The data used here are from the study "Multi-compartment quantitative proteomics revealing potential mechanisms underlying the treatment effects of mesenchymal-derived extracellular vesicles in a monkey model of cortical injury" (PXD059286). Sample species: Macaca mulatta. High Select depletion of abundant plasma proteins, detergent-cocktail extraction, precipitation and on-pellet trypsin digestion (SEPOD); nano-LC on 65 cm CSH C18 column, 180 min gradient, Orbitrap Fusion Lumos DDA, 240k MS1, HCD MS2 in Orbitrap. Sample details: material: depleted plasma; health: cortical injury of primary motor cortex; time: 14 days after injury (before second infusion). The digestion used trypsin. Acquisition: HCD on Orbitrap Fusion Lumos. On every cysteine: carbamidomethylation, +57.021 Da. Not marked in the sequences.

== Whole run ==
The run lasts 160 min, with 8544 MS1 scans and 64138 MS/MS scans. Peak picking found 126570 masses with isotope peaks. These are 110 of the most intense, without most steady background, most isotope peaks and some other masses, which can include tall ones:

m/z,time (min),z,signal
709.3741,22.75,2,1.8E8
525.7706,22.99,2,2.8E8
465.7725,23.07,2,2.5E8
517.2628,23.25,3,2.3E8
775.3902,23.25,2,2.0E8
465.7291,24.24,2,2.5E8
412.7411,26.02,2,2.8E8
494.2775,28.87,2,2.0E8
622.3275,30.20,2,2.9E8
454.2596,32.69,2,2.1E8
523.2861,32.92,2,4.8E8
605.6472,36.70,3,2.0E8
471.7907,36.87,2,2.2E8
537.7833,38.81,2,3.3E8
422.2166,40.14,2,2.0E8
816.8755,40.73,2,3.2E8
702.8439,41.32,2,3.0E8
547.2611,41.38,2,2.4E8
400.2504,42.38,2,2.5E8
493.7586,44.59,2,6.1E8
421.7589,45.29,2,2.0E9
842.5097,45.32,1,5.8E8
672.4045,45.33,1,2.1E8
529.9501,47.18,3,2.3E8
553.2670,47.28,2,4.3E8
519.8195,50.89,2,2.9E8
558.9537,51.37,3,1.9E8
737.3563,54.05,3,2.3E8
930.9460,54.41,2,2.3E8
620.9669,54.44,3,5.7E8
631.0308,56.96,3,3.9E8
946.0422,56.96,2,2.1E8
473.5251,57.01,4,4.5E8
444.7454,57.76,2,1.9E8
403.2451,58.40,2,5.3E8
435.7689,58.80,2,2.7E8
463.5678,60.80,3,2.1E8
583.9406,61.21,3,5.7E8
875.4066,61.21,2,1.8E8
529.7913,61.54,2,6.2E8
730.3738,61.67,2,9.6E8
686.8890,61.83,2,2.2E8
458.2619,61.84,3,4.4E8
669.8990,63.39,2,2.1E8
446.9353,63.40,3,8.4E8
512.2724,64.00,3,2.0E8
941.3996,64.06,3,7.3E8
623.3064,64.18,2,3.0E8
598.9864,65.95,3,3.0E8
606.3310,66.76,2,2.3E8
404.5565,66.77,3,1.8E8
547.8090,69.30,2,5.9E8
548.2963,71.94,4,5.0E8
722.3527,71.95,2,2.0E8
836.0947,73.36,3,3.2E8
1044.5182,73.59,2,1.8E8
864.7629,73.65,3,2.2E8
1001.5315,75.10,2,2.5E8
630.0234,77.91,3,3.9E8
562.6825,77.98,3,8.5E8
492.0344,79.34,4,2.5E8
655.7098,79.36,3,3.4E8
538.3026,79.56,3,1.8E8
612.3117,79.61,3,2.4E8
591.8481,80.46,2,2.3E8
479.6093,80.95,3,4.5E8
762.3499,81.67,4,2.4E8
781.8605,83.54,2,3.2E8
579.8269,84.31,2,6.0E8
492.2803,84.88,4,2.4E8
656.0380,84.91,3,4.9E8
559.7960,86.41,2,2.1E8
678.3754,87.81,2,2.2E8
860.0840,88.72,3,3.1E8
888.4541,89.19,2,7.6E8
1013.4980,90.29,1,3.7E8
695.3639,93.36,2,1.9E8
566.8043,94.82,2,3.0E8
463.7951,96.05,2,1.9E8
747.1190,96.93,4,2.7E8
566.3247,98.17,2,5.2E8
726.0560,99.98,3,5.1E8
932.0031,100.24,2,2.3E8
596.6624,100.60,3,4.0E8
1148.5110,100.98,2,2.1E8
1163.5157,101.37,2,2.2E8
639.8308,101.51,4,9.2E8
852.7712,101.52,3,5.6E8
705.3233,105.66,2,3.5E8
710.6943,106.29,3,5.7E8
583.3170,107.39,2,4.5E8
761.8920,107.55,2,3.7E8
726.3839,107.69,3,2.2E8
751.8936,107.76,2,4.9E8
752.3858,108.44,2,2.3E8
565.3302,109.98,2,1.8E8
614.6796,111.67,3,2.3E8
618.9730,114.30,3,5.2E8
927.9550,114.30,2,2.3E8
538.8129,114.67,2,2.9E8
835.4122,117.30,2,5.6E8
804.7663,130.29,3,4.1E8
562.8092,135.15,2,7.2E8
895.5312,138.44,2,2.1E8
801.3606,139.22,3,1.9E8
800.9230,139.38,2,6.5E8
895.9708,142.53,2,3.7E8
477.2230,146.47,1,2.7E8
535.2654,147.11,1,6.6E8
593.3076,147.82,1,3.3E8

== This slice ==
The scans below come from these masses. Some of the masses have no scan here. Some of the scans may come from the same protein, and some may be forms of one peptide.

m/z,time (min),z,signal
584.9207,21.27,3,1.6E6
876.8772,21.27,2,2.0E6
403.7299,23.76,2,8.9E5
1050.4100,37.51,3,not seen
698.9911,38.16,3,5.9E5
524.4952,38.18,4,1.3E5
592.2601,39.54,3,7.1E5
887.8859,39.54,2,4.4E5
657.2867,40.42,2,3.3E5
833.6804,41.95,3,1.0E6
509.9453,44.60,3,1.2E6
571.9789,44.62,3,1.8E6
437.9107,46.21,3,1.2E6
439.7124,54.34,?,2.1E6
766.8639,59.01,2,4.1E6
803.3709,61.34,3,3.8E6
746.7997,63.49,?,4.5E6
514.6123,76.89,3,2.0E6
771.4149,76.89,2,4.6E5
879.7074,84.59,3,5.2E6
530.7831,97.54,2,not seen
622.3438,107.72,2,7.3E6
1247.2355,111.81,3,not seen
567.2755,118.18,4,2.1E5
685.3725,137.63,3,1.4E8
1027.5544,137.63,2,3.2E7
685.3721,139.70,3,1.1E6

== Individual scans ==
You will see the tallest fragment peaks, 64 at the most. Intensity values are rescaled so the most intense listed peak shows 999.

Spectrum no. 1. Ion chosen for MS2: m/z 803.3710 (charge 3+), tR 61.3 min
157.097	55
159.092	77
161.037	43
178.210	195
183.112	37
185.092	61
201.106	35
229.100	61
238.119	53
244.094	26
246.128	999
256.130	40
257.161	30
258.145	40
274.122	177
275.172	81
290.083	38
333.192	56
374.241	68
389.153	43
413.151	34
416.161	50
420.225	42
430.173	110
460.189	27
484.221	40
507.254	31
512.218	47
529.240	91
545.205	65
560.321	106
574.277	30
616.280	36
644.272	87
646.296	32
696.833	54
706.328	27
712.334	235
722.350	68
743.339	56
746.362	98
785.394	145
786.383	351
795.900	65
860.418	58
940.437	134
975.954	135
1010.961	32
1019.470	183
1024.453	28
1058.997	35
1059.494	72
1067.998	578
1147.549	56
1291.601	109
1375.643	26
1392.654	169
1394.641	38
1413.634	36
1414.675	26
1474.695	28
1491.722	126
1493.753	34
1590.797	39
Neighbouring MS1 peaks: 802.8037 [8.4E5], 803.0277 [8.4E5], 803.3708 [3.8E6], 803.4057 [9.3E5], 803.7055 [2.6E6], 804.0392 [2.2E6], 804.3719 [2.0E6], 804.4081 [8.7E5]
Peptide candidates:
* CLPSACEVVTGSPRGDSQSSWK - high
Protein: von Willebrand factor (VWF, F5XVB6)
Ion assignments:
157.097	55	PS-28 internal
159.092	77	imm(W)
161.037	43	?
178.210	195	?
183.112	37	?
185.092	61	PS internal
201.106	35	?
229.100	61	?
238.119	53	PSA-18 internal
244.094	26	?
246.128	999	a2
256.130	40	PSA internal
257.161	30	?
258.145	40	VTG internal
274.122	177	b2
275.172	81	?
290.083	38	CE internal
333.192	56	y2
374.241	68	?
389.153	43	CEV internal
413.151	34	?
416.161	50	PSAC internal
420.225	42	y3
430.173	110	?
460.189	27	ACEV internal
484.221	40	?
507.254	31	y4
512.218	47	?
529.240	91	b5
545.205	65	PSACE internal
560.321	106	?
574.277	30	y10^2+
616.280	36	?
644.272	87	PSACEV internal
646.296	32	y12^2+
696.833	54	y13^2+
706.328	27	?
712.334	235	y20^3+
722.350	68	y6
743.339	56	?
746.362	98	y14^2+
785.394	145	?
786.383	351	?
795.900	65	y15^2+
860.418	58	y16^2+
940.437	134	y17^2+
975.954	135	y18^2+
1010.961	32	y19-17^2+
1019.470	183	y19^2+
1024.453	28	?
1058.997	35	y20-18^2+
1059.494	72	y20-17^2+
1067.998	578	y20^2+
1147.549	56	y10
1291.601	109	y12
1375.643	26	y13-17
1392.654	169	y13
1394.641	38	?
1413.634	36	?
1414.675	26	?
1474.695	28	y14-17
1491.722	126	y14
1493.753	34	?
1590.797	39	y15

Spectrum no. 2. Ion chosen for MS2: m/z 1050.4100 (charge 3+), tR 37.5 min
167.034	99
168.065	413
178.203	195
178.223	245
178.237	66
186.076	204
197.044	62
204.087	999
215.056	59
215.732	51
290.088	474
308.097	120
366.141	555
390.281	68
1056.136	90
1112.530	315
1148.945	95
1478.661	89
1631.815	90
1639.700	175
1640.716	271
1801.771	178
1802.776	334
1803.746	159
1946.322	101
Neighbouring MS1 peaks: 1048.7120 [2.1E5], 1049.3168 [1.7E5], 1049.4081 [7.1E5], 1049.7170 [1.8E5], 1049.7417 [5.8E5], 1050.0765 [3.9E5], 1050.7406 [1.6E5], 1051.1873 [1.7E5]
Peptide candidates: none found

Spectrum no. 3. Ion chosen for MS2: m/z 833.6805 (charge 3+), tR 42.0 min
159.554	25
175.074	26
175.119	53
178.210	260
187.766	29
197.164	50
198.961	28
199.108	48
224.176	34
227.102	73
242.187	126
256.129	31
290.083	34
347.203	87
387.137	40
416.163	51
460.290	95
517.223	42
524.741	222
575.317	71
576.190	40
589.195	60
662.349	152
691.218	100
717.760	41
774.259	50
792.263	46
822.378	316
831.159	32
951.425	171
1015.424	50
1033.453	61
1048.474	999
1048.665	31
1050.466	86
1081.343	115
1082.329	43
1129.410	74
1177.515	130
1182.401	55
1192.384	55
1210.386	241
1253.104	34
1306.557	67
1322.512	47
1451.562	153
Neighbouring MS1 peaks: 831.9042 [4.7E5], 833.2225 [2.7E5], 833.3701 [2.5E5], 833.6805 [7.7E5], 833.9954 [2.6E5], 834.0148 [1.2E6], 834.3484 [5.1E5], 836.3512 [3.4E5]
Peptide candidates:
* KIPGTCCDTCEEPECSDITAR - high
Protein: von Willebrand factor (VWF, F5XVB6)
Ion assignments:
159.554	25	?
175.074	26	?
175.119	53	y1
178.210	260	?
187.766	29	?
197.164	50	?
198.961	28	?
199.108	48	EP-28 internal
224.176	34	b2-18
227.102	73	EP internal
242.187	126	b2
256.129	31	PGT internal
290.083	34	CE internal
347.203	87	y3
387.137	40	PEC internal
416.163	51	PGTC internal
460.290	95	y4
517.223	42	b9^2+
524.741	222	y9^2+
575.317	71	y5
576.190	40	PGTCC internal
589.195	60	PECSD internal
662.349	152	y6
691.218	100	PGTCCD internal
717.760	41	?
774.259	50	?
792.263	46	?
822.378	316	y7
831.159	32	?
951.425	171	y8
1015.424	50	b9-18
1033.453	61	b9
1048.474	999	y9
1048.665	31	?
1050.466	86	?
1081.343	115	?
1082.329	43	?
1129.410	74	?
1177.515	130	y10
1182.401	55	?
1192.384	55	?
1210.386	241	?
1253.104	34	?
1306.557	67	y11
1322.512	47	b11
1451.562	153	b12

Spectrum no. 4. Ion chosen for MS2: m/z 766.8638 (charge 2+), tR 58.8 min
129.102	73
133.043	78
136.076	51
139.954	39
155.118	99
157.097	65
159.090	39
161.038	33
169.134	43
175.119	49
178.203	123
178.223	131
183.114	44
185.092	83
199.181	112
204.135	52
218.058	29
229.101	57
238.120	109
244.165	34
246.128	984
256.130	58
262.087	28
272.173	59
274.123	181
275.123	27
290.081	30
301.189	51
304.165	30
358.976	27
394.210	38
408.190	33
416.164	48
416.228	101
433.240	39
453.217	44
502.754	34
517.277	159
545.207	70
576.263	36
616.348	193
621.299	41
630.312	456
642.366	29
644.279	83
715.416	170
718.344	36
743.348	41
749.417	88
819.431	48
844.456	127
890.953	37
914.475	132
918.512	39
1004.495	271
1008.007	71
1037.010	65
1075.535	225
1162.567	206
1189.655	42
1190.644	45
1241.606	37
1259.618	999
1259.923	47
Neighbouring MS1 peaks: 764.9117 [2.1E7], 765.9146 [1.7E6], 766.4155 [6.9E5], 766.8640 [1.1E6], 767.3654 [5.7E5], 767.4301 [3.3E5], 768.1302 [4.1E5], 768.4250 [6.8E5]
Relative to scan 1, this peptide measures about 875.38 Da lighter. The peaks in common include scan 1's b2. Moved by the same mass: scan 1's y10 to 272.173 (y2 here), y12 to 416.228 (y4 here), y13 to 517.277 (y5 here), y14 to 616.348 (y6 here), y15 to 715.416 (y7 here).
Peptide candidates:
* CLPSACEVVTGSPR - high
Protein: von Willebrand factor (VWF, F5XVB6)
Ion assignments:
129.102	73	?
133.043	78	a1
136.076	51	?
139.954	39	?
155.118	99	?
157.097	65	PS-28 internal
159.090	39	?
161.038	33	?
169.134	43	?
175.119	49	y1
178.203	123	?
178.223	131	?
183.114	44	?
185.092	83	PS internal
199.181	112	?
204.135	52	?
218.058	29	?
229.101	57	?
238.120	109	PSA-18 internal
244.165	34	?
246.128	984	a2
256.130	58	PSA internal
262.087	28	CE-28 internal
272.173	59	y2
274.123	181	b2
275.123	27	?
290.081	30	CE internal
301.189	51	?
304.165	30	?
358.976	27	?
394.210	38	?
408.190	33	?
416.164	48	PSAC internal
416.228	101	y4
433.240	39	?
453.217	44	?
502.754	34	y9^2+
517.277	159	y5
545.207	70	PSACE internal
576.263	36	?
616.348	193	y6
621.299	41	y12-18^2+
630.312	456	y12^2+
642.366	29	?
644.279	83	PSACEV internal
715.416	170	y7
718.344	36	?
743.348	41	?
749.417	88	?
819.431	48	?
844.456	127	y8
890.953	37	?
914.475	132	?
918.512	39	?
1004.495	271	y9
1008.007	71	?
1037.010	65	?
1075.535	225	y10
1162.567	206	y11
1189.655	42	?
1190.644	45	?
1241.606	37	y12-18
1259.618	999	y12
1259.923	47	?

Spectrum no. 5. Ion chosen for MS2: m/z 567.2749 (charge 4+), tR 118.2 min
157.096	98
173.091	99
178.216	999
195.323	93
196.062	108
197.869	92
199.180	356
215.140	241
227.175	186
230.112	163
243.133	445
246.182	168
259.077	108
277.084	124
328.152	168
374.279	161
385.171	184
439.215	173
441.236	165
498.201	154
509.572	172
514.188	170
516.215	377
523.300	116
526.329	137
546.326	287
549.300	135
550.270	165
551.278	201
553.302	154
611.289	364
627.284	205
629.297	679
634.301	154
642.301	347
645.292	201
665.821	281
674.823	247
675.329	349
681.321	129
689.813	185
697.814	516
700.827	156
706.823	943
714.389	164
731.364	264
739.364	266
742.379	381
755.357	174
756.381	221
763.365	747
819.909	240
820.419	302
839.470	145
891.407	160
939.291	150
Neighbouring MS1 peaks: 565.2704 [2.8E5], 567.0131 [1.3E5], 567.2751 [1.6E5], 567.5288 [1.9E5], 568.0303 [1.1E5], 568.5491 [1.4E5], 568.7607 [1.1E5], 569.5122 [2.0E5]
Peptide candidates: not identified

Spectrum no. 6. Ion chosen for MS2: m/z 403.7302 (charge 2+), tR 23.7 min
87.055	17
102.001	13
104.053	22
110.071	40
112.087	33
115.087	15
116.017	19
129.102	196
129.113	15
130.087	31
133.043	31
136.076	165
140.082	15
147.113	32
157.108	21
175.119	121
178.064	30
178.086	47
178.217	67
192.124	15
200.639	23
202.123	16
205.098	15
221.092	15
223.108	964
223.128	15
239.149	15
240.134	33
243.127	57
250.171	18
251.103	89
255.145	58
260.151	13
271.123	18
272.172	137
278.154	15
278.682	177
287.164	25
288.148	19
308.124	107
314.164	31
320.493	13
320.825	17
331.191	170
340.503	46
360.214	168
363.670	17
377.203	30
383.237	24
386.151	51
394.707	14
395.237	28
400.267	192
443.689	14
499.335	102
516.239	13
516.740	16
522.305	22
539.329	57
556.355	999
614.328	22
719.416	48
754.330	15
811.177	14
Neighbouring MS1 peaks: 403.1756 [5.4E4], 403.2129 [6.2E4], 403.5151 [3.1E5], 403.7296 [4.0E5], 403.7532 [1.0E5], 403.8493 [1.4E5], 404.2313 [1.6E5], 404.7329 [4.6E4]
Peptide candidates:
* SYGVKPR - medium
Ion assignments:
87.055	17	?
102.001	13	?
104.053	22	?
110.071	40	?
112.087	33	imm(R-17)
115.087	15	?
116.017	19	?
129.102	196	?
129.113	15	imm(R)
130.087	31	?
133.043	31	?
136.076	165	imm(Y)
140.082	15	?
147.113	32	?
157.108	21	y1-18
175.119	121	y1
178.064	30	?
178.086	47	?
178.217	67	?
192.124	15	?
200.639	23	?
202.123	16	?
205.098	15	?
221.092	15	YG internal
223.108	964	a2
223.128	15	?
239.149	15	?
240.134	33	?
243.127	57	?
250.171	18	y4^2+
251.103	89	b2
255.145	58	y2-17
260.151	13	?
271.123	18	?
272.172	137	y2
278.154	15	?
278.682	177	y5^2+
287.164	25	?
288.148	19	?
308.124	107	b3
314.164	31	?
320.493	13	?
320.825	17	?
331.191	170	?
340.503	46	?
360.214	168	y6^2+
363.670	17	?
377.203	30	?
383.237	24	y3-17
386.151	51	?
394.707	14	?
395.237	28	?
400.267	192	y3
443.689	14	?
499.335	102	y4
516.239	13	?
516.740	16	?
522.305	22	?
539.329	57	y5-17
556.355	999	y5
614.328	22	b6-18
719.416	48	y6
754.330	15	?
811.177	14	?

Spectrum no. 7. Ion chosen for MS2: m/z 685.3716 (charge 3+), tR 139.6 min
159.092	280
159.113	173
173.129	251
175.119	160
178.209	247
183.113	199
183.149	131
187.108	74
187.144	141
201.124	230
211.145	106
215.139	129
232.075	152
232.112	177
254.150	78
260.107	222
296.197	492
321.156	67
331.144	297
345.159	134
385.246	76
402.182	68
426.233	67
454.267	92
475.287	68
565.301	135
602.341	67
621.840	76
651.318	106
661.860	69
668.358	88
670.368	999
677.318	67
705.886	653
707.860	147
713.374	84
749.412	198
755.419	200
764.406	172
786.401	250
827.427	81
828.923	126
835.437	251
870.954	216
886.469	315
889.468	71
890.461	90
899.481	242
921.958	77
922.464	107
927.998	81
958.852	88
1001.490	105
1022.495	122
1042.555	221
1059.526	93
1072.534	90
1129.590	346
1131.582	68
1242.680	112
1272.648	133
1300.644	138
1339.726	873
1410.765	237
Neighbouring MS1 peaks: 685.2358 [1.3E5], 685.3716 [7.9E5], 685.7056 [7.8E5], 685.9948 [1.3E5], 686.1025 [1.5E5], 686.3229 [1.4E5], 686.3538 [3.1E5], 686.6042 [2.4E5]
Peptide candidates:
* VTLACVAPLSGVHFQLWR - medium
Ion assignments:
159.092	280	imm(W)
159.113	173	?
173.129	251	a2
175.119	160	y1
178.209	247	?
183.113	199	b2-18
183.149	131	PL-28 internal
187.108	74	?
187.144	141	TL-28 internal
201.124	230	b2
211.145	106	PL internal
215.139	129	TL internal
232.075	152	AC internal
232.112	177	CV-28 internal
254.150	78	?
260.107	222	CV internal
296.197	492	b3-18
321.156	67	?
331.144	297	ACV internal
345.159	134	LAC internal
385.246	76	b4
402.182	68	ACVA internal
426.233	67	?
454.267	92	PLSGV internal
475.287	68	?
565.301	135	y9^2+
602.341	67	y4
621.840	76	y10^2+
651.318	106	?
661.860	69	y11-17^2+
668.358	88	?
670.368	999	y11^2+
677.318	67	?
705.886	653	y12^2+
707.860	147	?
713.374	84	?
749.412	198	y5
755.419	200	y13^2+
764.406	172	?
786.401	250	?
827.427	81	?
828.923	126	?
835.437	251	y14^2+
870.954	216	y15^2+
886.469	315	y6
889.468	71	?
890.461	90	?
899.481	242	?
921.958	77	?
922.464	107	?
927.998	81	?
958.852	88	?
1001.490	105	?
1022.495	122	?
1042.555	221	y8
1059.526	93	?
1072.534	90	?
1129.590	346	y9
1131.582	68	?
1242.680	112	y10
1272.648	133	?
1300.644	138	?
1339.726	873	y11
1410.765	237	y12

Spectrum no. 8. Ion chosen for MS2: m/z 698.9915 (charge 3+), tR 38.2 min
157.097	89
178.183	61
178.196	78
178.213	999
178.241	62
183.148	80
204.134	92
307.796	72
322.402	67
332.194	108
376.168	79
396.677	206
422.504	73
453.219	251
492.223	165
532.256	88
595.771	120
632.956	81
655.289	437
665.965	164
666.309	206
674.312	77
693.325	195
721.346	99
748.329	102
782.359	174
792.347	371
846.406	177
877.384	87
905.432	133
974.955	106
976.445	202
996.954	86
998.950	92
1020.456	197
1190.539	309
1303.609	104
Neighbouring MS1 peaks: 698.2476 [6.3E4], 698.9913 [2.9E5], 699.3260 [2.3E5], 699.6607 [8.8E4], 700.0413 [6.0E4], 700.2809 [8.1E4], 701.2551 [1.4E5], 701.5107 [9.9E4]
Peptide candidates:
* VGSCKSEVEVDIHYCQGK - high
Protein: von Willebrand factor (VWF, F5XVB6)
Ion assignments:
157.097	89	b2
178.183	61	?
178.196	78	?
178.213	999	?
178.241	62	?
183.148	80	?
204.134	92	y2
307.796	72	?
322.402	67	?
332.194	108	y3
376.168	79	SCK internal
396.677	206	y6^2+
422.504	73	?
453.219	251	y7^2+
492.223	165	y4
532.256	88	b5
595.771	120	b11^2+
632.956	81	?
655.289	437	y5
665.965	164	y17^3+
666.309	206	?
674.312	77	?
693.325	195	?
721.346	99	?
748.329	102	b7
782.359	174	y13^2+
792.347	371	y6
846.406	177	y14^2+
877.384	87	?
905.432	133	y7
974.955	106	?
976.445	202	b9
996.954	86	?
998.950	92	?
1020.456	197	y8
1190.539	309	b11
1303.609	104	b12

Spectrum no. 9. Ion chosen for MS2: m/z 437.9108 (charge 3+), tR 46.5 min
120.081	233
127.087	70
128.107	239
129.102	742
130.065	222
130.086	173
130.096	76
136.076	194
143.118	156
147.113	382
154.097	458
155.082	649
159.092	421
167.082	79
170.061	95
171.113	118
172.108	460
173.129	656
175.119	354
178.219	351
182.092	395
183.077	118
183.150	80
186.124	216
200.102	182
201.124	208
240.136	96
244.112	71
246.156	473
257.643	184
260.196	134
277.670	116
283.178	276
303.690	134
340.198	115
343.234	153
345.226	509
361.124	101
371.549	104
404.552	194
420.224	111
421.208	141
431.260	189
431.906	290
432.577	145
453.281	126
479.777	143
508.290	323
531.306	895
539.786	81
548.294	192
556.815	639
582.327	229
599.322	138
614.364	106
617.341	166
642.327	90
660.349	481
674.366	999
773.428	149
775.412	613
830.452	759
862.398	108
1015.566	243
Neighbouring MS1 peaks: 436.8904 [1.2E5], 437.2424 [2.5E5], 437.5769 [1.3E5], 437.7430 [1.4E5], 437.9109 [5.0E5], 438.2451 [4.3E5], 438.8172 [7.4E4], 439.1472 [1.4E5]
Peptide candidates:
* QAPGKGLEWIGR - low
* QAPGKGLEWVAR - very low
Different peptides fit this precursor.
Protein: Anti-quaternary epitope monoclonal antibody heavy chain (F1D885), if the peptide is right
Ion assignments (top candidate):
120.081	233	?
127.087	70	?
128.107	239	?
129.102	742	?
130.065	222	?
130.086	173	?
130.096	76	?
136.076	194	?
143.118	156	?
147.113	382	?
154.097	458	?
155.082	649	?
159.092	421	imm(W)
167.082	79	?
170.061	95	?
171.113	118	?
172.108	460	a2
173.129	656	?
175.119	354	y1
178.219	351	?
182.092	395	b2-18
183.077	118	b2-17
183.150	80	?
186.124	216	?
200.102	182	b2
201.124	208	?
240.136	96	?
244.112	71	?
246.156	473	?
257.643	184	y4-17^2+
260.196	134	?
277.670	116	?
283.178	276	PGK internal
303.690	134	?
340.198	115	PGKG internal
343.234	153	?
345.226	509	y3
361.124	101	?
371.549	104	?
404.552	194	?
420.224	111	?
421.208	141	?
431.260	189	?
431.906	290	precursor-18^3+
432.577	145	?
453.281	126	PGKGL internal
479.777	143	y8^2+
508.290	323	y9^2+
531.306	895	y4
539.786	81	?
548.294	192	y10-17^2+
556.815	639	y10^2+
582.327	229	PGKGLE internal
599.322	138	?
614.364	106	?
617.341	166	?
642.327	90	y5-18
660.349	481	y5
674.366	999	?
773.428	149	y6
775.412	613	?
830.452	759	y7
862.398	108	?
1015.566	243	y9

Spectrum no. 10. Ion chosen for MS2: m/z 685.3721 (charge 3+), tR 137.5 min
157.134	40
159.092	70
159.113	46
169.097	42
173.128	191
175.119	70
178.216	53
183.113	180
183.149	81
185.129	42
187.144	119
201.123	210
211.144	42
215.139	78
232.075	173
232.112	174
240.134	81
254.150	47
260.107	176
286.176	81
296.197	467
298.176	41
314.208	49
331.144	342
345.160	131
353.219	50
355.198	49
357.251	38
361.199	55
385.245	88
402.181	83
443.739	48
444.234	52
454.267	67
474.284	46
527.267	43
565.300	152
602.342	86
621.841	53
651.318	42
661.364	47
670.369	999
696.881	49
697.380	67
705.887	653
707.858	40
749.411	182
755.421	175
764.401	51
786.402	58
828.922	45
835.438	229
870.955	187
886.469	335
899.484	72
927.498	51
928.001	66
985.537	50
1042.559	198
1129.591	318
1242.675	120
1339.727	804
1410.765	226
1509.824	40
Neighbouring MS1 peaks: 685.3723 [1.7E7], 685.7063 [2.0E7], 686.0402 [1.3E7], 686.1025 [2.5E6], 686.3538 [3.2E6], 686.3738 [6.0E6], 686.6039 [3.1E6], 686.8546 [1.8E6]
Peptide candidates:
* VTLACVAPLSGVHFQLWR - medium
Ion assignments:
157.134	40	LA-28 internal
159.092	70	imm(W)
159.113	46	?
169.097	42	AP internal
173.128	191	a2
175.119	70	y1
178.216	53	?
183.113	180	b2-18
183.149	81	PL-28 internal
185.129	42	LA internal
187.144	119	TL-28 internal
201.123	210	b2
211.144	42	PL internal
215.139	78	TL internal
232.075	173	AC internal
232.112	174	CV-28 internal
240.134	81	?
254.150	47	?
260.107	176	CV internal
286.176	81	TLA internal
296.197	467	b3-18
298.176	41	PLS internal
314.208	49	b3
331.144	342	ACV internal
345.160	131	LAC internal
353.219	50	?
355.198	49	PLSG internal
357.251	38	a4
361.199	55	y2
385.245	88	b4
402.181	83	ACVA internal
443.739	48	y6^2+
444.234	52	?
454.267	67	PLSGV internal
474.284	46	y3
527.267	43	b5-18
565.300	152	y9^2+
602.342	86	y4
621.841	53	y10^2+
651.318	42	?
661.364	47	y11-18^2+
670.369	999	y11^2+
696.881	49	y12-18^2+
697.380	67	y12-18^2+ M+1
705.887	653	y12^2+
707.858	40	?
749.411	182	y5
755.421	175	y13^2+
764.401	51	?
786.402	58	?
828.922	45	?
835.438	229	y14^2+
870.955	187	y15^2+
886.469	335	y6
899.484	72	?
927.498	51	y16^2+
928.001	66	y16^2+ M+1
985.537	50	y7
1042.559	198	y8
1129.591	318	y9
1242.675	120	y10
1339.727	804	y11
1410.765	226	y12
1509.824	40	y13

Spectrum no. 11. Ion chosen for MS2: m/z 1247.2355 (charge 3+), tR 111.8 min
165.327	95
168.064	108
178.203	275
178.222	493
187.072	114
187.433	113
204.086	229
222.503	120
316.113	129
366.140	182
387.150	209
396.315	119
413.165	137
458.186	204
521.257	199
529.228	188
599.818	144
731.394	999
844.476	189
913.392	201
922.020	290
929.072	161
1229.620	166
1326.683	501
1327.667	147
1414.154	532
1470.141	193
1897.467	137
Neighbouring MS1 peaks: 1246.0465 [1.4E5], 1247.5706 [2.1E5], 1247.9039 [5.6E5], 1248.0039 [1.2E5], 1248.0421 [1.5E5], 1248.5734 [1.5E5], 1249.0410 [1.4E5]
Peptide candidates:
* ADEAAAQQQPGADDQGMAHSFTWPENAALPLSESAK - fairly high
Protein: Demidefensin 2 (RTD1A, A0A5F7Z7A6)
Ion assignments:
165.327	95	?
168.064	108	?
178.203	275	?
178.222	493	?
187.072	114	b2
187.433	113	?
204.086	229	?
222.503	120	?
316.113	129	b3
366.140	182	?
387.150	209	b4
396.315	119	?
413.165	137	?
458.186	204	b5
521.257	199	y5
529.228	188	b6
599.818	144	?
731.394	999	y7
844.476	189	y8
913.392	201	b9
922.020	290	?
929.072	161	?
1229.620	166	y12
1326.683	501	y13
1327.667	147	?
1414.154	532	y27^2+
1470.141	193	?
1897.467	137	?

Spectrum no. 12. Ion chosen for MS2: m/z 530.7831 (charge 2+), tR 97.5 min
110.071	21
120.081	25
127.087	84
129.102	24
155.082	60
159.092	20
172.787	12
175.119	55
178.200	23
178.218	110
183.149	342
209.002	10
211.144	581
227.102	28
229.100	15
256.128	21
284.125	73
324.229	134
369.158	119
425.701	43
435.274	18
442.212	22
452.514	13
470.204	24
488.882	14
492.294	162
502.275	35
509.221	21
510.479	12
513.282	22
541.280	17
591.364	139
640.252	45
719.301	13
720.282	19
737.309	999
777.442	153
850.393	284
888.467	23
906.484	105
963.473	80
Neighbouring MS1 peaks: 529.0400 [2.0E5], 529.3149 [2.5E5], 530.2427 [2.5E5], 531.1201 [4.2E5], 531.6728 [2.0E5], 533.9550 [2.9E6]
Peptide candidates:
* GPEWVGFIR - high
Protein: IGHV3-116*01 (IGHV3-116, A0AA48P8F4)
Ion assignments:
110.071	21	?
120.081	25	imm(F)
127.087	84	a2
129.102	24	?
155.082	60	b2
159.092	20	imm(W)
172.787	12	?
175.119	55	y1
178.200	23	?
178.218	110	?
183.149	342	?
209.002	10	?
211.144	581	?
227.102	28	?
229.100	15	?
256.128	21	a3
284.125	73	b3
324.229	134	?
369.158	119	?
425.701	43	?
435.274	18	y3
442.212	22	a4
452.514	13	?
470.204	24	b4
488.882	14	?
492.294	162	y4
502.275	35	y8^2+
509.221	21	?
510.479	12	?
513.282	22	?
541.280	17	?
591.364	139	y5
640.252	45	?
719.301	13	?
720.282	19	?
737.309	999	?
777.442	153	y6
850.393	284	?
888.467	23	y7-18
906.484	105	y7
963.473	80	?

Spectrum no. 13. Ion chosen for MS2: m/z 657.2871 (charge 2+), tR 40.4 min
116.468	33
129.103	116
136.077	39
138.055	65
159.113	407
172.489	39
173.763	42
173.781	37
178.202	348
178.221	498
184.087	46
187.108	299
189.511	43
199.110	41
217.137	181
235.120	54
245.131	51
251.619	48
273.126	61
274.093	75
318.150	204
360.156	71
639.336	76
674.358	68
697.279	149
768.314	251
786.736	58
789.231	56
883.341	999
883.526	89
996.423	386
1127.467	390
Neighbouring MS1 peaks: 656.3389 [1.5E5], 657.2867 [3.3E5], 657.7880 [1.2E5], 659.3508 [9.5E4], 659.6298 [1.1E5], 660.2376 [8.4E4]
Peptide candidates:
* SVMIDACTTCR - high
Protein: von Willebrand factor (VWF, F5XVB6)
Ion assignments:
116.468	33	?
129.103	116	?
136.077	39	?
138.055	65	?
159.113	407	a2
172.489	39	?
173.763	42	?
173.781	37	?
178.202	348	?
178.221	498	?
184.087	46	?
187.108	299	b2
189.511	43	?
199.110	41	?
217.137	181	MI-28 internal
235.120	54	?
245.131	51	MI internal
251.619	48	?
273.126	61	?
274.093	75	?
318.150	204	b3
360.156	71	?
639.336	76	?
674.358	68	?
697.279	149	y5
768.314	251	y6
786.736	58	?
789.231	56	?
883.341	999	y7
883.526	89	?
996.423	386	y8
1127.467	390	y9

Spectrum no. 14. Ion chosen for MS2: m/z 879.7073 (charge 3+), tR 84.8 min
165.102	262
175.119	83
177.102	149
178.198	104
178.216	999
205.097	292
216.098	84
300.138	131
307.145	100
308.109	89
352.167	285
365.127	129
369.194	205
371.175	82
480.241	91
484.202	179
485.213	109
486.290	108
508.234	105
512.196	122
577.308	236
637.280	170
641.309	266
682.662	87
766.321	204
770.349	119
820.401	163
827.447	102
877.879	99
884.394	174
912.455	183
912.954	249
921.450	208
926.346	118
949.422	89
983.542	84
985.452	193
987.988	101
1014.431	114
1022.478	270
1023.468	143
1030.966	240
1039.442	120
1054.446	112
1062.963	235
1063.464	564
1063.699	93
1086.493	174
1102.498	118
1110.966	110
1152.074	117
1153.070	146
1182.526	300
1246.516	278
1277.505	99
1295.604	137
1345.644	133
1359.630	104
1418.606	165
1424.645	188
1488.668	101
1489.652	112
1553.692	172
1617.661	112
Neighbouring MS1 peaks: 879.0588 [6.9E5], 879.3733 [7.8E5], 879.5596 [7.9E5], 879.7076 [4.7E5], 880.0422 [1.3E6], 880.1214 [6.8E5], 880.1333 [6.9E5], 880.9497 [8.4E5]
Peptide candidates: not identified
Some peaks fit a peptide that may have been co-isolated: FGFCPMAAHEEICTTNEGVM[+15.9949]YR, charge 3, m/z 879.37; its peaks: y1 = 175.119, b2 = 205.097, b3 = 352.167, b4 = 512.196, y5 = 641.309, y6 = 770.349, y7 = 884.394, y9 = 1086.493, y10 = 1246.516, b11 = 1277.505

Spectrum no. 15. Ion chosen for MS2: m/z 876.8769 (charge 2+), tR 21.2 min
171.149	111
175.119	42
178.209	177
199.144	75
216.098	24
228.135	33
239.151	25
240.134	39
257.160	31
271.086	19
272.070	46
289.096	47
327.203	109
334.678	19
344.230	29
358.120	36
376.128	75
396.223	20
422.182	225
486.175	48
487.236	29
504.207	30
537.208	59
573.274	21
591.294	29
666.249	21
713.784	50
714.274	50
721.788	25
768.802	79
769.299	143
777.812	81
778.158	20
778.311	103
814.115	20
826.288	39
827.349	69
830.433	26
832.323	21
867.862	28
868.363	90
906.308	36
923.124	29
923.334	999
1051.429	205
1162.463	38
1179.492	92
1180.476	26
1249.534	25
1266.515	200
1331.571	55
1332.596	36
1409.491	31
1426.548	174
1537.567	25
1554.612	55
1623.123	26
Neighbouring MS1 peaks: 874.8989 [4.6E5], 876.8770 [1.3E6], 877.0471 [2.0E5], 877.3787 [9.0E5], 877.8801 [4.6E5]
Peptide candidates:
* VVQCSQKPCEDSCR - high
Protein: von Willebrand factor (VWF, F5XVB6)
Ion assignments:
171.149	111	a2
175.119	42	y1
178.209	177	?
199.144	75	b2
216.098	24	SQ internal
228.135	33	VQ internal
239.151	25	?
240.134	39	?
257.160	31	QK internal
271.086	19	?
272.070	46	?
289.096	47	QC internal
327.203	109	b3
334.678	19	?
344.230	29	?
358.120	36	QCS-18 internal
376.128	75	QCS internal
396.223	20	?
422.182	225	y3
486.175	48	?
487.236	29	b4
504.207	30	?
537.208	59	y4
573.274	21	?
591.294	29	?
666.249	21	y5
713.784	50	y11^2+
714.274	50	?
721.788	25	?
768.802	79	y12-18^2+
769.299	143	y12-17^2+
777.812	81	y12^2+
778.158	20	?
778.311	103	y12^2+ M+1
814.115	20	?
826.288	39	y6
827.349	69	y13^2+
830.433	26	b7
832.323	21	?
867.862	28	precursor-18^2+
868.363	90	precursor-17^2+
906.308	36	y7-17
923.124	29	?
923.334	999	y7
1051.429	205	y8
1162.463	38	y9-17
1179.492	92	y9
1180.476	26	?
1249.534	25	?
1266.515	200	y10
1331.571	55	b11
1332.596	36	?
1409.491	31	?
1426.548	174	y11
1537.567	25	y12-17
1554.612	55	y12
1623.123	26	?

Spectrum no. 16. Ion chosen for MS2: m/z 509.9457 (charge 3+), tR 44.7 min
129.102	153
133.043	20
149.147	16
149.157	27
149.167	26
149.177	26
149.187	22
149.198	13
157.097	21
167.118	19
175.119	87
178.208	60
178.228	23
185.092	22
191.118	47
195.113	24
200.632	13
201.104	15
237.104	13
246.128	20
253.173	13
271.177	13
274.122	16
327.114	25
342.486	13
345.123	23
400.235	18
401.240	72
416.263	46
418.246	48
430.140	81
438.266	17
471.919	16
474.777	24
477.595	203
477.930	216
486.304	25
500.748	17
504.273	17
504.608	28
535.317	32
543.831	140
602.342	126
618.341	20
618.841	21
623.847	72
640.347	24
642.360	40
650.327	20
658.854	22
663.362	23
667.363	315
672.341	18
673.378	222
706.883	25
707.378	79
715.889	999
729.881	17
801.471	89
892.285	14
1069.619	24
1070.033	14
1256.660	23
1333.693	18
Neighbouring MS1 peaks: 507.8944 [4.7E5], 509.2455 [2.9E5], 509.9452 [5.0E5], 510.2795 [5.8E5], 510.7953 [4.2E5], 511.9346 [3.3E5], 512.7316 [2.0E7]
Peptide candidates:
* PPSCPPHRLPTLR - high
Protein: von Willebrand factor (VWF, F5XVB6)
Ion assignments:
129.102	153	?
133.043	20	imm(C(cam))
149.147	16	?
149.157	27	?
149.167	26	?
149.177	26	?
149.187	22	?
149.198	13	?
157.097	21	PS-28 internal
167.118	19	a2
175.119	87	y1
178.208	60	?
178.228	23	?
185.092	22	PS internal
191.118	47	?
195.113	24	b2
200.632	13	?
201.104	15	?
237.104	13	?
246.128	20	?
253.173	13	?
271.177	13	y2-17
274.122	16	?
327.114	25	PSC-18 internal
342.486	13	?
345.123	23	PSC internal
400.235	18	?
401.240	72	?
416.263	46	?
418.246	48	?
430.140	81	?
438.266	17	y7-17^2+
471.919	16	?
474.777	24	?
477.595	203	y12^3+
477.930	216	y12^3+ M+1
486.304	25	y4
500.748	17	?
504.273	17	precursor-17^3+
504.608	28	precursor-17^3+ M+1
535.317	32	y9-17^2+
543.831	140	y9^2+
602.342	126	?
618.341	20	?
618.841	21	?
623.847	72	y10^2+
640.347	24	?
642.360	40	?
650.327	20	?
658.854	22	y11-17^2+
663.362	23	?
667.363	315	y11^2+
672.341	18	?
673.378	222	?
706.883	25	y12-18^2+
707.378	79	y12-17^2+
715.889	999	y12^2+
729.881	17	?
801.471	89	?
892.285	14	?
1069.619	24	y9-17
1070.033	14	?
1256.660	23	?
1333.693	18	?

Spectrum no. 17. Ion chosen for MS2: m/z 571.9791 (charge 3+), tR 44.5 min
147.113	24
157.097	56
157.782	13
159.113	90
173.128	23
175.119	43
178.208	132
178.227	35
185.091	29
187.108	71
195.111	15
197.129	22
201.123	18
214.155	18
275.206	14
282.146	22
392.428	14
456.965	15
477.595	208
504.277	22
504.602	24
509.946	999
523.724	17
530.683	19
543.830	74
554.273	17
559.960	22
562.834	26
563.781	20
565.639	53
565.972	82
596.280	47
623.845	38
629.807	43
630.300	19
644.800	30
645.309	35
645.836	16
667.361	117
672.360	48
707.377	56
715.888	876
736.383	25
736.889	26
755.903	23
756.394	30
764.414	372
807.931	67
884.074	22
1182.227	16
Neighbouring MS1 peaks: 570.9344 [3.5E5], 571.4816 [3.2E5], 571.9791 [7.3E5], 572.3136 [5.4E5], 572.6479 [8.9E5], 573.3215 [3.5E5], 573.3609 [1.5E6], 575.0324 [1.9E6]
Against scan 16, the neutral mass is about 186.10 Da heavier. The two peak together, so the shorter may have broken off the longer in the ion source. Recurring here: that scan's y1, y9^2+, y10^2+, y11^2+, y12^2+ and y12^3+.
Peptide candidates:
* VSPPSCPPHRLPTLR - high
Protein: von Willebrand factor (VWF, F5XVB6)
Ion assignments:
147.113	24	?
157.097	56	SP-28 internal
157.782	13	?
159.113	90	a2
173.128	23	?
175.119	43	y1
178.208	132	?
178.227	35	?
185.091	29	SP internal
187.108	71	b2
195.111	15	PP internal
197.129	22	?
201.123	18	?
214.155	18	?
275.206	14	?
282.146	22	SPP internal
392.428	14	?
456.965	15	?
477.595	208	y12^3+
504.277	22	?
504.602	24	?
509.946	999	y13^3+
523.724	17	?
530.683	19	?
543.830	74	y9^2+
554.273	17	?
559.960	22	?
562.834	26	?
563.781	20	?
565.639	53	?
565.972	82	precursor-18^3+
596.280	47	?
623.845	38	y10^2+
629.807	43	?
630.300	19	?
644.800	30	?
645.309	35	?
645.836	16	?
667.361	117	y11^2+
672.360	48	?
707.377	56	y12-17^2+
715.888	876	y12^2+
736.383	25	?
736.889	26	?
755.903	23	y13-17^2+
756.394	30	?
764.414	372	y13^2+
807.931	67	y14^2+
884.074	22	?
1182.227	16	?

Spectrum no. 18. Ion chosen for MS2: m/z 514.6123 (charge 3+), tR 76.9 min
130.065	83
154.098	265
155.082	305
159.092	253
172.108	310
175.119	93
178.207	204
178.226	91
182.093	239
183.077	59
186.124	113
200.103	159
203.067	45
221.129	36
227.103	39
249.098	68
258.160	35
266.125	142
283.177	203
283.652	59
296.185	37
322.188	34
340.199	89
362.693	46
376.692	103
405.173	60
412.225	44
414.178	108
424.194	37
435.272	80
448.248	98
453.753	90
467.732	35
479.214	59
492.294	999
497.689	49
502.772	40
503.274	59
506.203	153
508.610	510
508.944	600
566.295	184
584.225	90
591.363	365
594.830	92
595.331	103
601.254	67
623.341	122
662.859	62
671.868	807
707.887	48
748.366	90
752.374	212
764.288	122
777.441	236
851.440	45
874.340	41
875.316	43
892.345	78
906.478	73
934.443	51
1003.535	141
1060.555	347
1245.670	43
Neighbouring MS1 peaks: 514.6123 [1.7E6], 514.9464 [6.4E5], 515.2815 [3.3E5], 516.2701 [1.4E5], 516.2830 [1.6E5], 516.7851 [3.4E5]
Compared with scan 12, the neutral mass is about 481.26 Da heavier. Shared peaks include scan 12's y1, y3, y4, y5, y6 and y7.
Peptide candidates:
* QAPGKGPEWVGFIR - high
Protein: IGHV3-116*01 (IGHV3-116, A0AA48P8F4)
Ion assignments:
130.065	83	?
154.098	265	?
155.082	305	PG internal
159.092	253	imm(W)
172.108	310	a2
175.119	93	y1
178.207	204	?
178.226	91	?
182.093	239	b2-18
183.077	59	b2-17
186.124	113	GK internal
200.103	159	b2
203.067	45	?
221.129	36	?
227.103	39	PE internal
249.098	68	?
258.160	35	?
266.125	142	?
283.177	203	PGK internal
283.652	59	?
296.185	37	y5^2+
322.188	34	?
340.199	89	PGKG internal
362.693	46	?
376.692	103	?
405.173	60	?
412.225	44	?
414.178	108	?
424.194	37	?
435.272	80	y3
448.248	98	y12^3+
453.753	90	?
467.732	35	?
479.214	59	?
492.294	999	y4
497.689	49	?
502.772	40	?
503.274	59	?
506.203	153	?
508.610	510	precursor-18^3+
508.944	600	precursor-18^3+ M+1
566.295	184	PGKGPE internal
584.225	90	?
591.363	365	y5
594.830	92	y10^2+
595.331	103	y10^2+ M+1
601.254	67	?
623.341	122	y11^2+
662.859	62	y12-18^2+
671.868	807	y12^2+
707.887	48	?
748.366	90	b8-17
752.374	212	?
764.288	122	?
777.441	236	y6
851.440	45	?
874.340	41	?
875.316	43	?
892.345	78	?
906.478	73	y7
934.443	51	b9-17
1003.535	141	y8
1060.555	347	y9
1245.670	43	y11

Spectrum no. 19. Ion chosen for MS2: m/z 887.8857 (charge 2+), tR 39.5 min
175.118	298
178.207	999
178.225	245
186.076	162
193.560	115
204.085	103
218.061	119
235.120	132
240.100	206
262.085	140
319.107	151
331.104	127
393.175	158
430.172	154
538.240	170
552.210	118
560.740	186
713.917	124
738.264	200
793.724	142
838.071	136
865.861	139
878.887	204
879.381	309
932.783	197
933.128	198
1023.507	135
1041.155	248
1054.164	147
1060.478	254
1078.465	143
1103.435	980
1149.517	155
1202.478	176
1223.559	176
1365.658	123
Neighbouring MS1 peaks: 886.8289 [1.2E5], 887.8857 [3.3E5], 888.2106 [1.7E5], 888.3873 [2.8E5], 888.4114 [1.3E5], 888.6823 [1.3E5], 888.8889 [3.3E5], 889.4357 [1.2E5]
Peptide candidates:
* SGFTYVPREGECCGR - fairly high
Protein: von Willebrand factor (VWF, F5XVB6)
Ion assignments:
175.118	298	y1
178.207	999	?
178.225	245	?
186.076	162	?
193.560	115	?
204.085	103	?
218.061	119	?
235.120	132	?
240.100	206	?
262.085	140	?
319.107	151	?
331.104	127	?
393.175	158	b4
430.172	154	?
538.240	170	?
552.210	118	y4
560.740	186	y9^2+
713.917	124	?
738.264	200	y6
793.724	142	?
838.071	136	?
865.861	139	?
878.887	204	precursor-18^2+
879.381	309	precursor-17^2+
932.783	197	?
933.128	198	?
1023.507	135	?
1041.155	248	?
1054.164	147	?
1060.478	254	?
1078.465	143	?
1103.435	980	y9-17
1149.517	155	?
1202.478	176	?
1223.559	176	b11
1365.658	123	?

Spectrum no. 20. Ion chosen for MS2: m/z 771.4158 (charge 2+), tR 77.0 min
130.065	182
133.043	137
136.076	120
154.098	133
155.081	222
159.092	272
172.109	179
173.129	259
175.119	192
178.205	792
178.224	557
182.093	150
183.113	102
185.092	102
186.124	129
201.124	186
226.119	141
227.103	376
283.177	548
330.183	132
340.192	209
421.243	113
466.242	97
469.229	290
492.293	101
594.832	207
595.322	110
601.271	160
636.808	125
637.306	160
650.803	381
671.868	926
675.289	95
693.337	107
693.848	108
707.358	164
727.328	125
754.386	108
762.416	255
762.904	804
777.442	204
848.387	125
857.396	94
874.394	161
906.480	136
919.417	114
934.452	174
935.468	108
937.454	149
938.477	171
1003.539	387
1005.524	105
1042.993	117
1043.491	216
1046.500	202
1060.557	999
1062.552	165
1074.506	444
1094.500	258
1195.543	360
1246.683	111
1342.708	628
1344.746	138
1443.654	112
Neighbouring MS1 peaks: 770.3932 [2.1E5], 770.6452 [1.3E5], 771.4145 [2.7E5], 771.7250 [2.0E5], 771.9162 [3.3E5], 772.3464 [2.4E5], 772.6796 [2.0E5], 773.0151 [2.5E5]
Same neutral mass as scan 18, at another charge and at about the same time. Recurring here: scan 18's y1, y4, y6, y7, y8, y9, y10^2+ and y12^2+.
Peptide candidates:
* QAPGKGPEWVGFIR - high
Protein: IGHV3-116*01 (IGHV3-116, A0AA48P8F4)
Ion assignments:
130.065	182	?
133.043	137	?
136.076	120	?
154.098	133	?
155.081	222	?
159.092	272	imm(W)
172.109	179	a2
173.129	259	?
175.119	192	y1
178.205	792	?
178.224	557	?
182.093	150	b2-18
183.113	102	?
185.092	102	?
186.124	129	?
201.124	186	?
226.119	141	APG internal
227.103	376	?
283.177	548	PGK internal
330.183	132	?
340.192	209	?
421.243	113	?
466.242	97	?
469.229	290	?
492.293	101	y4
594.832	207	y10^2+
595.322	110	?
601.271	160	?
636.808	125	?
637.306	160	?
650.803	381	?
671.868	926	y12^2+
675.289	95	?
693.337	107	?
693.848	108	?
707.358	164	?
727.328	125	?
754.386	108	?
762.416	255	precursor-18^2+
762.904	804	precursor-17^2+
777.442	204	y6
848.387	125	?
857.396	94	?
874.394	161	?
906.480	136	y7
919.417	114	?
934.452	174	?
935.468	108	?
937.454	149	?
938.477	171	?
1003.539	387	y8
1005.524	105	?
1042.993	117	?
1043.491	216	?
1046.500	202	?
1060.557	999	y9
1062.552	165	?
1074.506	444	?
1094.500	258	?
1195.543	360	?
1246.683	111	?
1342.708	628	?
1344.746	138	?
1443.654	112	?

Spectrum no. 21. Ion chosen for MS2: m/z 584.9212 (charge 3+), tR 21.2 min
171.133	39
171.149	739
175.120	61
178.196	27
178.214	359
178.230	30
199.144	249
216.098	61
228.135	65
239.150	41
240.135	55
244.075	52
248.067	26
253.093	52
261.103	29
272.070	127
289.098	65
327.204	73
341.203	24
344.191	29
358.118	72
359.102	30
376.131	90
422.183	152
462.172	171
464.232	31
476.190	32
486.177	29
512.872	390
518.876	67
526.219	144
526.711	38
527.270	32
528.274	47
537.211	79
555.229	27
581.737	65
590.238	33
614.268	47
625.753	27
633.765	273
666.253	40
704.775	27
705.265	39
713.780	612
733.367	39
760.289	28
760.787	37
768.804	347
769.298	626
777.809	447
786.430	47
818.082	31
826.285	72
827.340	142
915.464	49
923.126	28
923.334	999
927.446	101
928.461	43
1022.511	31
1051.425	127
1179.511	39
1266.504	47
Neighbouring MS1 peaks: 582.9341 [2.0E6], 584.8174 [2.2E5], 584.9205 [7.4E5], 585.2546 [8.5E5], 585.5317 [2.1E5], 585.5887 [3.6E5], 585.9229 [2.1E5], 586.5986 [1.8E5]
The same neutral mass as scan 15, at another charge and at about the same time. The peaks in common include that scan's y5, y6, y7, y8, y10, y11^2+, y12^2+ and y13^2+.
Peptide candidates:
* VVQCSQKPCEDSCR - high
Protein: von Willebrand factor (VWF, F5XVB6)
Ion assignments:
171.133	39	?
171.149	739	a2
175.120	61	y1
178.196	27	?
178.214	359	?
178.230	30	?
199.144	249	b2
216.098	61	SQ internal
228.135	65	VQ internal
239.150	41	?
240.135	55	?
244.075	52	?
248.067	26	?
253.093	52	?
261.103	29	QC-28 internal
272.070	127	?
289.098	65	QC internal
327.204	73	b3
341.203	24	?
344.191	29	SQK internal
358.118	72	QCS-18 internal
359.102	30	?
376.131	90	QCS internal
422.183	152	y3
462.172	171	y7^2+
464.232	31	?
476.190	32	y11^3+
486.177	29	?
512.872	390	?
518.876	67	y12^3+
526.219	144	y8^2+
526.711	38	?
527.270	32	?
528.274	47	?
537.211	79	y4
555.229	27	?
581.737	65	y9-17^2+
590.238	33	?
614.268	47	?
625.753	27	?
633.765	273	y10^2+
666.253	40	y5
704.775	27	y11-18^2+
705.265	39	y11-17^2+
713.780	612	y11^2+
733.367	39	?
760.289	28	?
760.787	37	?
768.804	347	y12-18^2+
769.298	626	y12-17^2+
777.809	447	y12^2+
786.430	47	?
818.082	31	?
826.285	72	y6
827.340	142	y13^2+
915.464	49	?
923.126	28	?
923.334	999	y7
927.446	101	?
928.461	43	?
1022.511	31	?
1051.425	127	y8
1179.511	39	?
1266.504	47	y10

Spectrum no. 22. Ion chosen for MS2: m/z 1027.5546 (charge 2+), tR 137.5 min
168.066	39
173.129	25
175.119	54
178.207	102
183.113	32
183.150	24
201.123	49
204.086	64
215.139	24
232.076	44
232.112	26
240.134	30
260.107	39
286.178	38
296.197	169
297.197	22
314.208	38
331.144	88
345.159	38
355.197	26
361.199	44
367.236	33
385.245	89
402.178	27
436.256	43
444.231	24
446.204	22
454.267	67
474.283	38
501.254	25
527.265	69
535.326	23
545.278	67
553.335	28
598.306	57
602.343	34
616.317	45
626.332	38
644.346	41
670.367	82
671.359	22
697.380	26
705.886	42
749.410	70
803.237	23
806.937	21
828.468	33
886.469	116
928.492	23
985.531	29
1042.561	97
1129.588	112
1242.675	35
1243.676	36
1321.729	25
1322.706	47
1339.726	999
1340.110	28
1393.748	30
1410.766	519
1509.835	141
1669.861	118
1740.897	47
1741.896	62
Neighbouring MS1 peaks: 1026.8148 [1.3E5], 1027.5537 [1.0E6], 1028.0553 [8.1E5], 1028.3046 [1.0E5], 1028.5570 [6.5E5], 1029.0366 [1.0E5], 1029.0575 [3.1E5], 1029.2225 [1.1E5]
Peptide candidates:
* VTLACVAPLSGVHFQLWR - medium
Ion assignments:
168.066	39	?
173.129	25	a2
175.119	54	y1
178.207	102	?
183.113	32	b2-18
183.150	24	?
201.123	49	b2
204.086	64	?
215.139	24	TL internal
232.076	44	AC internal
232.112	26	CV-28 internal
240.134	30	?
260.107	39	CV internal
286.178	38	TLA internal
296.197	169	b3-18
297.197	22	?
314.208	38	b3
331.144	88	ACV internal
345.159	38	LAC internal
355.197	26	PLSG internal
361.199	44	y2
367.236	33	b4-18
385.245	89	b4
402.178	27	ACVA internal
436.256	43	?
444.231	24	LACV internal
446.204	22	TLAC internal
454.267	67	PLSGV internal
474.283	38	y3
501.254	25	?
527.265	69	b5-18
535.326	23	?
545.278	67	b5
553.335	28	?
598.306	57	?
602.343	34	y4
616.317	45	?
626.332	38	b6-18
644.346	41	b6
670.367	82	y11^2+
671.359	22	?
697.380	26	?
705.886	42	y12^2+
749.410	70	y5
803.237	23	?
806.937	21	?
828.468	33	?
886.469	116	y6
928.492	23	?
985.531	29	y7
1042.561	97	y8
1129.588	112	y9
1242.675	35	y10
1243.676	36	y10 M+1
1321.729	25	y11-18
1322.706	47	y11-17
1339.726	999	y11
1340.110	28	?
1393.748	30	y12-17
1410.766	519	y12
1509.835	141	y13
1669.861	118	y14
1740.897	47	y15
1741.896	62	y15 M+1

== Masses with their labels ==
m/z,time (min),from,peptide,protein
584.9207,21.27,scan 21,VVQCSQKPCEDSCR,VWF
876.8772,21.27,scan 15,VVQCSQKPCEDSCR,VWF
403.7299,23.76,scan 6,SYGVKPR (uncertain),-
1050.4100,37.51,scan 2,unlabelled,-
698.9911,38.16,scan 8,VGSCKSEVEVDIHYCQGK,VWF
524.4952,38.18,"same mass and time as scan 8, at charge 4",VGSCKSEVEVDIHYCQGK,VWF
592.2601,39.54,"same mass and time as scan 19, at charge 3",SGFTYVPREGECCGR,VWF
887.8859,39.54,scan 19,SGFTYVPREGECCGR,VWF
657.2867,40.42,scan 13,SVMIDACTTCR,VWF
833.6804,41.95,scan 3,KIPGTCCDTCEEPECSDITAR,VWF
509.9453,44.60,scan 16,PPSCPPHRLPTLR,VWF
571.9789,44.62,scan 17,VSPPSCPPHRLPTLR,VWF
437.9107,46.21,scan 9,QAPGKGLEWIGR (uncertain),"Anti-quaternary epitope monoclonal antibody heavy chain (F1D885), if the peptide is right"
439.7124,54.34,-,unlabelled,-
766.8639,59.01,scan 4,CLPSACEVVTGSPR,VWF
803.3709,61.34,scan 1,CLPSACEVVTGSPRGDSQSSWK,VWF
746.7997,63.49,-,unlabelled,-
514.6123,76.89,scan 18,QAPGKGPEWVGFIR,IGHV3-116
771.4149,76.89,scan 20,QAPGKGPEWVGFIR,IGHV3-116
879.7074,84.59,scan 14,unlabelled,-
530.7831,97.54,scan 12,GPEWVGFIR,IGHV3-116
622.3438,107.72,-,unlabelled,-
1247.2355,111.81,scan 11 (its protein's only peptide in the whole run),ADEAAAQQQPGADDQGMAHSFTWPENAALPLSESAK,RTD1A (rests on one peptide)
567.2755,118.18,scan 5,unlabelled,-
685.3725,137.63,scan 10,VTLACVAPLSGVHFQLWR (uncertain),-
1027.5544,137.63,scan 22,VTLACVAPLSGVHFQLWR (uncertain),-
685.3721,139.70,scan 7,VTLACVAPLSGVHFQLWR (uncertain),-

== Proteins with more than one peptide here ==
- Scans 1, 3, 4, 8, 13, 15, 16, 17, 19 and 21: 9 peptides of von Willebrand factor (VWF, F5XVB6). These scans cover residues 2370-2384, 2465-2515, 2594-2604, 2710-2730 and 2736-2753 of its 2813 residues.
- Scans 12, 18 and 20: 2 peptides of IGHV3-116*01 (IGHV3-116, A0AA48P8F4). These scans cover residues 59-72 of its 120 residues.